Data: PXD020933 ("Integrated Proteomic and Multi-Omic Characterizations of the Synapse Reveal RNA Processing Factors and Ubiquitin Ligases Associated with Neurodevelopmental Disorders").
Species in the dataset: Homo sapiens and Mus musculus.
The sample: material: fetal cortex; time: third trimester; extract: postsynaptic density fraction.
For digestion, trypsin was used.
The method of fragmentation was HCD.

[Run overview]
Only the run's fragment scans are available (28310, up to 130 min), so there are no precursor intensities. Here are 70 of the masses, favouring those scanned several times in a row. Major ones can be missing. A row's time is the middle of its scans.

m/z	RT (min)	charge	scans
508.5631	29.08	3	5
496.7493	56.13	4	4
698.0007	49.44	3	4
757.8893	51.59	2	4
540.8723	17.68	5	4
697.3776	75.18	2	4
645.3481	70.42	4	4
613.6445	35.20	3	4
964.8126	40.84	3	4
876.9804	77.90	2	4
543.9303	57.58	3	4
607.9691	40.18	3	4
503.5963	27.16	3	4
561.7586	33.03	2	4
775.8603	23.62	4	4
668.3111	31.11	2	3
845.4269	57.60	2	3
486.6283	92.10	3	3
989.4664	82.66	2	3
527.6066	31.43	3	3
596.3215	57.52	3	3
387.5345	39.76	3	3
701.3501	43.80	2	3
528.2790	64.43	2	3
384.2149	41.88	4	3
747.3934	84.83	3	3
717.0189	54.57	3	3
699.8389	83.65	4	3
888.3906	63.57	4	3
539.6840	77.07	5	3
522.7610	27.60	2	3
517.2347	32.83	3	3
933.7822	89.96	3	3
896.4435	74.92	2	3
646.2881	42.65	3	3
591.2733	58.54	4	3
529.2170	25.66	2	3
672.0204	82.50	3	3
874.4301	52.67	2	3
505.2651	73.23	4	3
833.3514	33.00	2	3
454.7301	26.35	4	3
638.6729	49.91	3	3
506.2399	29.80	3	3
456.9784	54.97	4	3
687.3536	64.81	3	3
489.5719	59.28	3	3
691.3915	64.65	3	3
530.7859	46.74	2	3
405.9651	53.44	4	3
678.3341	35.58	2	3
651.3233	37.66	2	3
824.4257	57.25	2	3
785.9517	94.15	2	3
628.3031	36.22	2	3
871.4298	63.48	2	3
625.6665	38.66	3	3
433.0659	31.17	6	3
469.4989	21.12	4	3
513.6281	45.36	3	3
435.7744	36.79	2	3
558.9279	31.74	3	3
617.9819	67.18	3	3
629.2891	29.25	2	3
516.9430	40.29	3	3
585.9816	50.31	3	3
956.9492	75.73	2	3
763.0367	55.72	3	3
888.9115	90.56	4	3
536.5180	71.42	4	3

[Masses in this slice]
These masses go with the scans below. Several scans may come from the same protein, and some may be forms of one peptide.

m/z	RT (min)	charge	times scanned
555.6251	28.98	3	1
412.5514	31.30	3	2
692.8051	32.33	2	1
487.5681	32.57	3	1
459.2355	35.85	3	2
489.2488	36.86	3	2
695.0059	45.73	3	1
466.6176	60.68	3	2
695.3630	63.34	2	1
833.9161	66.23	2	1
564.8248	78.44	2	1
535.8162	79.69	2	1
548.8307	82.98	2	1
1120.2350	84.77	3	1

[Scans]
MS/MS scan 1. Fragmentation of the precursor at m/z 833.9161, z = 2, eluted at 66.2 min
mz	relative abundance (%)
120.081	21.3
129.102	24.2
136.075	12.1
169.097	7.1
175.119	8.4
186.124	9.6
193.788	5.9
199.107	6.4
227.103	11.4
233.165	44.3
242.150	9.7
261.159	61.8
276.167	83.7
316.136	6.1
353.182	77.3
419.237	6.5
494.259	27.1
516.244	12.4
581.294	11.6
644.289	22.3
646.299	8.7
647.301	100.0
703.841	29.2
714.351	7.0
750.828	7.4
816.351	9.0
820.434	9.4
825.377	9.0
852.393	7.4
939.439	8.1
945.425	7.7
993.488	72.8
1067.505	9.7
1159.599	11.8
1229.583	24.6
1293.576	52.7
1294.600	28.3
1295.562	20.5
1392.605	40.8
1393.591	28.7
Sequences that fit:
* FILPEGASQGM(ox)TPFR, 99%
Protein: Microtubule-actin cross-linking factor 1, isoforms 1/2/3/4/5 (MACF1, Q9UPN3)
What each peak is: F immonium = 120.081 | y1 = 175.119 | a2 = 233.165 | b2 = 261.159 | y3 = 419.237 | y12²⁺ = 647.301 | y13²⁺ = 703.841 | y7 = 852.393 | y8 = 939.439 | y10 = 1067.505 | y12 = 1293.576

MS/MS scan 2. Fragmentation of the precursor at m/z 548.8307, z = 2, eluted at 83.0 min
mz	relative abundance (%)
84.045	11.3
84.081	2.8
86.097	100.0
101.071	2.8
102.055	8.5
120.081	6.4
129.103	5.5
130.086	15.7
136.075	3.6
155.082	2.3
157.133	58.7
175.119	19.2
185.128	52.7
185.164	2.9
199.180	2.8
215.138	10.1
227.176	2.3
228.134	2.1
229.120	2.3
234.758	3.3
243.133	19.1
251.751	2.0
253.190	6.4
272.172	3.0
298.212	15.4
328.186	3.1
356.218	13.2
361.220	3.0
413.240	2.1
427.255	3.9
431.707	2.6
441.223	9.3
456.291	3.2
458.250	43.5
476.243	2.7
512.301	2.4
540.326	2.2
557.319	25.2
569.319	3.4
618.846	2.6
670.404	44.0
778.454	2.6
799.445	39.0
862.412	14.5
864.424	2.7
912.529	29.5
Sequences that fit:
* ALLELVPWR, 99%
Protein: Microtubule-actin cross-linking factor 1, isoforms 1/2/3/4/5 (MACF1, Q9UPN3) (or a close relative)
What each peak is: E-H2O immonium = 84.045 | L/I immonium = 86.097 | E immonium = 102.055 | a2 = 157.133 | y1 = 175.119 | b2 = 185.128 | int. LL-CO = 199.180 | int. LE-CO = 215.138 | int. LL = 227.176 | int. LE = 243.133 | b3 = 298.212 | int. LLE = 356.218 | b4 = 427.255 | y3-NH3 = 441.223 | y3 = 458.250 | y4 = 557.319 | y5 = 670.404 | y6 = 799.445 | y7 = 912.529

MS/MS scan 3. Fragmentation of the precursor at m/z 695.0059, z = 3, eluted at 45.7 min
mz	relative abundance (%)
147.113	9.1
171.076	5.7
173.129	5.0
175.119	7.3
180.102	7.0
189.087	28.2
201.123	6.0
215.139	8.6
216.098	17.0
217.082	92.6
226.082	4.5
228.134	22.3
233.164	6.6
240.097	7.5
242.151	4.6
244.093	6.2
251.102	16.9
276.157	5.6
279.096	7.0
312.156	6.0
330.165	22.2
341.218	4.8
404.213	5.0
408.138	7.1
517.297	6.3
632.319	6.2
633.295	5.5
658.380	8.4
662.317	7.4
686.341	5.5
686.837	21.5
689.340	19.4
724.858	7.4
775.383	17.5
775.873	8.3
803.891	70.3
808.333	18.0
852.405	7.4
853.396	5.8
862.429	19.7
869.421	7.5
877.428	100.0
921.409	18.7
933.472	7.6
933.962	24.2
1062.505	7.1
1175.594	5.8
Sequences that fit:
* SEIFGTC(cam)GEEQKTVLQEK, 99%
Protein: Microtubule-actin cross-linking factor 1, isoforms 1/2/3/4/5 (MACF1, Q9UPN3)
What each peak is: y1 = 147.113 | int. TV-CO = 173.129 | a2 = 189.087 | int. TV = 201.123 | b2 = 217.082 | int. LQ = 242.151 | y2 = 276.157 | b3-H2O = 312.156 | b3 = 330.165 | int. VLQ = 341.218 | y3 = 404.213 | y4 = 517.297 | prec-NH3³⁺ = 689.340 | y12²⁺ = 724.858 | y13²⁺ = 775.383 | y14²⁺ = 803.891 | y15²⁺ = 877.428 | y16²⁺ = 933.962

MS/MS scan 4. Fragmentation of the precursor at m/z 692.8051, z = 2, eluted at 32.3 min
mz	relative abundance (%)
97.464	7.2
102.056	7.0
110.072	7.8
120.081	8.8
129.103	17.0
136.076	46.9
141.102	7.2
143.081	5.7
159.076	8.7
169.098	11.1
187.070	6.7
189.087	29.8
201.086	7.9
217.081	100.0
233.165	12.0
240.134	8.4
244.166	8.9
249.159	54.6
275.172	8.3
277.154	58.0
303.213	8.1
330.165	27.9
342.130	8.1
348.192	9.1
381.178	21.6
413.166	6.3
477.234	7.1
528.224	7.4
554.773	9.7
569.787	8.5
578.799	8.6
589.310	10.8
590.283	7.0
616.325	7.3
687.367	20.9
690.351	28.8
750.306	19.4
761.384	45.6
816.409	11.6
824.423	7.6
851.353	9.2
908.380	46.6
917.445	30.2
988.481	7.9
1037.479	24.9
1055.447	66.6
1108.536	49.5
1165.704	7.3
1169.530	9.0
Compared with scan 3, the neutral mass is about 698.40 Da lighter. The peaks in common include scan 3's b2 and b3. Shifted by that mass, divided by the ion's charge: that scan's y15²⁺ to 528.224 (y9²⁺ here).
Sequences that fit:
* SEIFGTC(cam)GEEQK, 99%
Protein: Microtubule-actin cross-linking factor 1, isoforms 1/2/3/4/5 (MACF1, Q9UPN3)
What each peak is: E immonium = 102.056 | F immonium = 120.081 | y1-H2O = 129.103 | a2 = 189.087 | b2 = 217.081 | y2 = 275.172 | b3 = 330.165 | b4 = 477.234 | y9²⁺ = 528.224 | y5 = 590.283 | y6 = 750.306 | y7 = 851.353 | y8 = 908.380 | y9 = 1055.447
Another precursor seems to contribute: YLAEFATGNDRK [z=2] - b2 = 277.154 | y2 = 303.213 | b3 = 348.192 | y6 = 690.351 | y7 = 761.384 | y10 = 1108.536

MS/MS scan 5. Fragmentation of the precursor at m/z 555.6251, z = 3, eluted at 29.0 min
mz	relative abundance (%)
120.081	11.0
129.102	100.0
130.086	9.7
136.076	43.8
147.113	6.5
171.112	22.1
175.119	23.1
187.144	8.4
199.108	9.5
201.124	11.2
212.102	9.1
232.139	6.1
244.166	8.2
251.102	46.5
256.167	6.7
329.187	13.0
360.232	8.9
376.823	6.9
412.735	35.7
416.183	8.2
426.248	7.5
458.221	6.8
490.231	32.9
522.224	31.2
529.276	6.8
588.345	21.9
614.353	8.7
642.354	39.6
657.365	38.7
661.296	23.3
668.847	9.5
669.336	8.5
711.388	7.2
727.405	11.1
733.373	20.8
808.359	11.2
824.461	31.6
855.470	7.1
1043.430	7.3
Sequences that fit:
* AKEETYNQLLDKGR, 99%
Protein: Microtubule-actin cross-linking factor 1, isoforms 1/2/3/4/5 (MACF1, Q9UPN3)
What each peak is: Y immonium = 136.076 | y1 = 175.119 | y2 = 232.139 | b3 = 329.187 | y3 = 360.232 | b4 = 458.221 | y5 = 588.345 | y11²⁺ = 668.847 | y12²⁺ = 733.373

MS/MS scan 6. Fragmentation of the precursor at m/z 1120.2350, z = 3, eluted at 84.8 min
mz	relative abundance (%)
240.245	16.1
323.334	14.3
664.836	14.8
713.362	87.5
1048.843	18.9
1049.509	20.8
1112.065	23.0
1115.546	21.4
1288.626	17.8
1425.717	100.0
Sequences that fit:
* VISPTGNEAM(ox)VPSVC(cam)FLIPPPNKDAIEMASR isolated at M+2, 60%
* something else, 40%
Protein: Microtubule-actin cross-linking factor 1, isoforms 1/2/3/4/5 (MACF1, Q9UPN3), if the peptide is right
What each peak is: y12²⁺ = 664.836 | y13²⁺ = 713.362 | y29³⁺ = 1048.843 | b11 = 1115.546 | y13 = 1425.717

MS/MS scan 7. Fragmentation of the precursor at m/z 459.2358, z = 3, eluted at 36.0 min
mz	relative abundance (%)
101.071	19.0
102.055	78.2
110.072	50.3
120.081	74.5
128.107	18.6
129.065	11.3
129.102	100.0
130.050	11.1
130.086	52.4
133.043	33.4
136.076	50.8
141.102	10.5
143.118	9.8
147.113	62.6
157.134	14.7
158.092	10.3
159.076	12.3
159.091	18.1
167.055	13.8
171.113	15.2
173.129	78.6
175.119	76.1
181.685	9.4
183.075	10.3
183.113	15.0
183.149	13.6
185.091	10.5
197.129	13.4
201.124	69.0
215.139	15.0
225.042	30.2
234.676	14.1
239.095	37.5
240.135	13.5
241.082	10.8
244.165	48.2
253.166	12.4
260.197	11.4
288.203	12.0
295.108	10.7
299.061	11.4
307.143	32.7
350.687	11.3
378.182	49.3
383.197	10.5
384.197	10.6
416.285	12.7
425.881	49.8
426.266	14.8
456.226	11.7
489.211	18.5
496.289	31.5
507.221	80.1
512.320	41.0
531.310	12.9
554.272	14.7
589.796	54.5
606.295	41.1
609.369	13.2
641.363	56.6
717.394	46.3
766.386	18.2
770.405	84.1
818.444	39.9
Sequences that fit:
* LRLEEEVEAC(cam)K, 50%
* LRIEEEVEAC(cam)K, 50%
Protein: Microtubule-actin cross-linking factor 1, isoforms 1/2/3/4/5 (MACF1, Q9UPN3)
What each peak is (first sequence): E immonium = 102.055 | y1-H2O = 129.102 | y1-NH3 = 130.086 | C(cam) immonium = 133.043 | y1 = 147.113 | b2-NH3 = 253.166 | y2 = 307.143 | y3 = 378.182 | y4-H2O = 489.211 | y4 = 507.221 | b4 = 512.320 | y5 = 606.295 | b5 = 641.363 | b6 = 770.405

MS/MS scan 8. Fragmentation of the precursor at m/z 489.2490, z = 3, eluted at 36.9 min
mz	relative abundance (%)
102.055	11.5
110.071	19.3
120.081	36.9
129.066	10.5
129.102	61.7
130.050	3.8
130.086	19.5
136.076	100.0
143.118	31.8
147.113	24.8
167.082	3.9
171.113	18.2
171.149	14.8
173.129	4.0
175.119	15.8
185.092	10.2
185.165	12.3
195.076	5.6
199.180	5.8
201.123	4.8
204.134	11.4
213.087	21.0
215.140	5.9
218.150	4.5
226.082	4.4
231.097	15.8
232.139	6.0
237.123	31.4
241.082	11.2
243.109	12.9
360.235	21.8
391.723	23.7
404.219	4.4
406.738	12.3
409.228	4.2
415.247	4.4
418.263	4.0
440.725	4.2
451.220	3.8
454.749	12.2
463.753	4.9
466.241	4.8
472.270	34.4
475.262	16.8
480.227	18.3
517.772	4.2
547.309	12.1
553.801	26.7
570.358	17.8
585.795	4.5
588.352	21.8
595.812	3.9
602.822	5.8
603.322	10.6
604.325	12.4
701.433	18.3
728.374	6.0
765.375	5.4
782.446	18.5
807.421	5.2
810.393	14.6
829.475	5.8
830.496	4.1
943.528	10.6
Relative to scan 5, the neutral mass is about 199.13 Da lighter. The peaks in common include that scan's y1, y2, y3 and y5.
Sequences that fit:
* EETYNQLLDKGR, 99%
Protein: Microtubule-actin cross-linking factor 1, isoforms 1/2/3/4/5 (MACF1, Q9UPN3)
What each peak is: a1 = 102.055 | Y immonium = 136.076 | y1 = 175.119 | a2 = 231.097 | y2 = 232.139 | b2-H2O = 241.082 | y3 = 360.235 | y7-NH3²⁺ = 406.738 | y7²⁺ = 415.247 | y8-NH3²⁺ = 463.753 | y8²⁺ = 472.270 | y4 = 475.262 | y9²⁺ = 553.801 | y5 = 588.352 | y10-NH3²⁺ = 595.812 | y10²⁺ = 604.325 | y6 = 701.433 | y8 = 943.528

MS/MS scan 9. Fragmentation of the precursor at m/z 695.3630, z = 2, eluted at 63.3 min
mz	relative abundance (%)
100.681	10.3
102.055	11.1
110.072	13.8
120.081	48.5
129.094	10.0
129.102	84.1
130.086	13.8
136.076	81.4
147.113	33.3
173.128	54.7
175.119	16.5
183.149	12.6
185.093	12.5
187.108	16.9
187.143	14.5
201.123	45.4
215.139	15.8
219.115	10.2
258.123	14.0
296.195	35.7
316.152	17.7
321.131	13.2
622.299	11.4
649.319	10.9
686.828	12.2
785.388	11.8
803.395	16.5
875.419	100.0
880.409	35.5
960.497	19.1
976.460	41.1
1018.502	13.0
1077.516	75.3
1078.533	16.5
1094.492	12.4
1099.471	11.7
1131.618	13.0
Sequences that fit: not identified

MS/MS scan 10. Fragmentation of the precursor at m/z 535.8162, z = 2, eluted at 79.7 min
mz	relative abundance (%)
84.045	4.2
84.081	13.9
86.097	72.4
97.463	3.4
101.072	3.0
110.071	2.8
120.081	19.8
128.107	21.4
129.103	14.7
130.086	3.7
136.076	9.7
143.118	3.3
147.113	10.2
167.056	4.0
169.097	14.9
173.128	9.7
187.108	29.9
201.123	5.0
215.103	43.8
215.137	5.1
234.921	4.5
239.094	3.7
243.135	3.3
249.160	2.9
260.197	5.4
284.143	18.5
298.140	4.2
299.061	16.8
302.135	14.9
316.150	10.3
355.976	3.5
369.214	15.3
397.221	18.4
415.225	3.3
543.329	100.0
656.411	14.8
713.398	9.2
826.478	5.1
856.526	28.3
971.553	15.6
Sequences that fit:
* VDSLIPWIK, 99%
Protein: Microtubule-actin cross-linking factor 1, isoforms 1/2/3/4/5 (MACF1, Q9UPN3)
What each peak is: K-NH3 immonium = 84.081 | L/I immonium = 86.097 | y1-H2O = 129.103 | y1-NH3 = 130.086 | y1 = 147.113 | int. SL-CO = 173.128 | a2 = 187.108 | int. SL = 201.123 | b2 = 215.103 | y2 = 260.197 | int. DSL-H2O = 298.140 | b3 = 302.135 | int. DSL = 316.150 | int. IPW = 397.221 | b4 = 415.225 | y4 = 543.329 | y5 = 656.411 | y7 = 856.526 | y8 = 971.553

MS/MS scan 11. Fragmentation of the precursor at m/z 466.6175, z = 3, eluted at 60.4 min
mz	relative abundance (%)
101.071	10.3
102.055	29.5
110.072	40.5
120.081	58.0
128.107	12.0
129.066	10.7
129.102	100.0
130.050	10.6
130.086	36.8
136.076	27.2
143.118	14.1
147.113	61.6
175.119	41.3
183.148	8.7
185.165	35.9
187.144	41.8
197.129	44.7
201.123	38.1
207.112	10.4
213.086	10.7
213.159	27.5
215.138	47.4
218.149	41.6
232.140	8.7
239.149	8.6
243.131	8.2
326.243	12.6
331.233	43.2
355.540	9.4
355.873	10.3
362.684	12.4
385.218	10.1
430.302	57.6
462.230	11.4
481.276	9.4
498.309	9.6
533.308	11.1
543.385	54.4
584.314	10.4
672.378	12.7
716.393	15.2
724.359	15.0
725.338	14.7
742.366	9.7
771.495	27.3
Sequences that fit:
* QKQLEDILVLAK, 99%
Protein: Microtubule-actin cross-linking factor 1, isoforms 1/2/3/4/5 (MACF1, Q9UPN3)
What each peak is: a1 = 101.071 | E immonium = 102.055 | b2-H2O²⁺ = 120.081 | y1-H2O = 129.102 | y1-NH3 = 130.086 | y1 = 147.113 | int. LV-CO = 185.165 | y2-NH3 = 201.123 | int. LV = 213.159 | y2 = 218.149 | b2-H2O = 239.149 | int. ILV = 326.243 | y3 = 331.233 | b6-H2O²⁺ = 362.684 | b3 = 385.218 | y4 = 430.302 | b4-NH3 = 481.276 | y5 = 543.385 | b6-H2O = 724.359 | b6-NH3 = 725.338 | b6 = 742.366 | y7 = 771.495

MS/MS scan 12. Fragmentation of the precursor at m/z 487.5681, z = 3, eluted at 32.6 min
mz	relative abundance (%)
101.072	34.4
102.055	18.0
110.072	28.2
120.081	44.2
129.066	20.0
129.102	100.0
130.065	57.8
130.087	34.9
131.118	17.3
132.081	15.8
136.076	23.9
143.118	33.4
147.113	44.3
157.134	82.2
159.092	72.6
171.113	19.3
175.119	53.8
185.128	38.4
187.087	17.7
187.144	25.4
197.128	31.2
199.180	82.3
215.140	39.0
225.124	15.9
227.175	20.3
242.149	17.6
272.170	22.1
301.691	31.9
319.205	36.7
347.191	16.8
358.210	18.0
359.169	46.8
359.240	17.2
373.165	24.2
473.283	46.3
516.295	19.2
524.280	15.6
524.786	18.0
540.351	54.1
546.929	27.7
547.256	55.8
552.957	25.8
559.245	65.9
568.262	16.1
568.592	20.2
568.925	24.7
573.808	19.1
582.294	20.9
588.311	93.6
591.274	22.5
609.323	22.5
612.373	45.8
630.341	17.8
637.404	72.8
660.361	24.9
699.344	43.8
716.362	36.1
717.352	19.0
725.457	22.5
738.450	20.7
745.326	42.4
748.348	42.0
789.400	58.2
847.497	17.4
Sequences that fit:
* TDRDAWQDNALR, 99%
Protein: Microtubule-actin cross-linking factor 1, isoforms 1/2/3/4/5 (MACF1, Q9UPN3)
What each peak is: Q immonium = 101.072 | W immonium = 159.092 | y1 = 175.119 | y3 = 359.240 | b6²⁺ = 373.165 | y4 = 473.283 | b5 = 559.245 | y5 = 588.311 | y6-NH3 = 699.344 | y6 = 716.362 | b6 = 745.326

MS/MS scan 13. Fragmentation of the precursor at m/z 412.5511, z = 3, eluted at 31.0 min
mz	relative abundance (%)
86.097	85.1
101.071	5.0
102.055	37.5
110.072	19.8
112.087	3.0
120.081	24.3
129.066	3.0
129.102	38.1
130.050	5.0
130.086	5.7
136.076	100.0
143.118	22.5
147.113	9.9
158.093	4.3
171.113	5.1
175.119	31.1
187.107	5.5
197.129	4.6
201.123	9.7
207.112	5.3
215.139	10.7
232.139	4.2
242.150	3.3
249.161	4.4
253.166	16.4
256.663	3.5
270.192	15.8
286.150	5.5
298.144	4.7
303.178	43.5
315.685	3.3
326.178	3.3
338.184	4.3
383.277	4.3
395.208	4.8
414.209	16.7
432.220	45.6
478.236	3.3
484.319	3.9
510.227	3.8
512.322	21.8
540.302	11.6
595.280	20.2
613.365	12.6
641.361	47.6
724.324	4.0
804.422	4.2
Sequences that fit:
* LRLEEYEQR, 99%
Protein: Microtubule-actin cross-linking factor 1, isoforms 1/2/3/4/5 (MACF1, Q9UPN3)
What each peak is: L/I immonium = 86.097 | Q immonium = 101.071 | E immonium = 102.055 | R-NH3 immonium = 112.087 | Y immonium = 136.076 | y1-NH3 = 158.093 | y1 = 175.119 | b2-NH3 = 253.166 | b4²⁺ = 256.663 | b2 = 270.192 | y2-NH3 = 286.150 | y4²⁺ = 298.144 | y2 = 303.178 | b3 = 383.277 | y3-H2O = 414.209 | y3 = 432.220 | b4 = 512.322 | y4 = 595.280 | a5 = 613.365 | b5 = 641.361 | y5 = 724.324 | b6 = 804.422

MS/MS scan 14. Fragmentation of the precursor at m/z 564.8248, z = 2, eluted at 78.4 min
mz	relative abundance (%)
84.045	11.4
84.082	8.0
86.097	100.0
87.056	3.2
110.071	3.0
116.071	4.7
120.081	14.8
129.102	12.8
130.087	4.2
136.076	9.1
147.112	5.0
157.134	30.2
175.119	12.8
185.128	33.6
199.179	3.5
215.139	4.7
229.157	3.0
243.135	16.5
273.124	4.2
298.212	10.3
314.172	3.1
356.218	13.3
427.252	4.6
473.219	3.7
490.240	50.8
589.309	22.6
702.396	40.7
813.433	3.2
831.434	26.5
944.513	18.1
Relative to scan 2, this peptide measures about 31.99 Da heavier. The peaks in common include that scan's b2, b3, b4 and y1. Moved by the same mass: scan 2's y3 to 490.240, y4 to 589.309, y5 to 702.396, y6 to 831.434, y7 to 944.513.
Sequences that fit:
* ALLELVPW(diox)R, 90%
Protein: Microtubule-actin cross-linking factor 1, isoforms 1/2/3/4/5 (MACF1, Q9UPN3) (or a close relative)
What each peak is: E-H2O immonium = 84.045 | L/I immonium = 86.097 | a2 = 157.134 | y1 = 175.119 | b2 = 185.128 | int. LE-CO = 215.139 | int. LE = 243.135 | b3 = 298.212 | int. LLE = 356.218 | b4 = 427.252 | y3-NH3 = 473.219 | y3 = 490.240 | y4 = 589.309 | y5 = 702.396 | y6 = 831.434 | y7 = 944.513

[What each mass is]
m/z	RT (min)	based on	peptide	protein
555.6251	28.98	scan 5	AKEETYNQLLDKGR	MACF1
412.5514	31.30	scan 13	LRLEEYEQR	MACF1
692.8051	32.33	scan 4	SEIFGTC(cam)GEEQK	MACF1
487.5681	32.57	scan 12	TDRDAWQDNALR	MACF1
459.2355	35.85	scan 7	LRLEEEVEAC(cam)K (I or L uncertain)	MACF1
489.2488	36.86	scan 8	EETYNQLLDKGR	MACF1
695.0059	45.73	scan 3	SEIFGTC(cam)GEEQKTVLQEK	MACF1
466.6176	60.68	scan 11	QKQLEDILVLAK	MACF1
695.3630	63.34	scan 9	unknown	-
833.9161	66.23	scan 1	FILPEGASQGM(ox)TPFR	MACF1
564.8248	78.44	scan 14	ALLELVPW(diox)R	MACF1 (or a close relative)
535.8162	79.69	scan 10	VDSLIPWIK	MACF1
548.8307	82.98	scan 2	ALLELVPWR	MACF1 (or a close relative)
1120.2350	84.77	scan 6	VISPTGNEAM(ox)VPSVC(cam)FLIPPPNKDAIEMASR isolated at M+2 (uncertain)	MACF1, if the peptide is right

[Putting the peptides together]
- Scans 1, 2, 3, 4, 5, 7, 8, 10, 11, 12, 13 and 14: 11 peptides of Microtubule-actin cross-linking factor 1, isoforms 1/2/3/4/5 (MACF1, Q9UPN3). These scans cover residues 323-331, 1016-1026, 1058-1066, 1079-1090, 5445-5456, 5628-5636, 5736-5753, 6384-6397 and 7202-7216 of its 7388 residues. 1 of the peptides could also come from a close relative. Scan 6 may belong here too.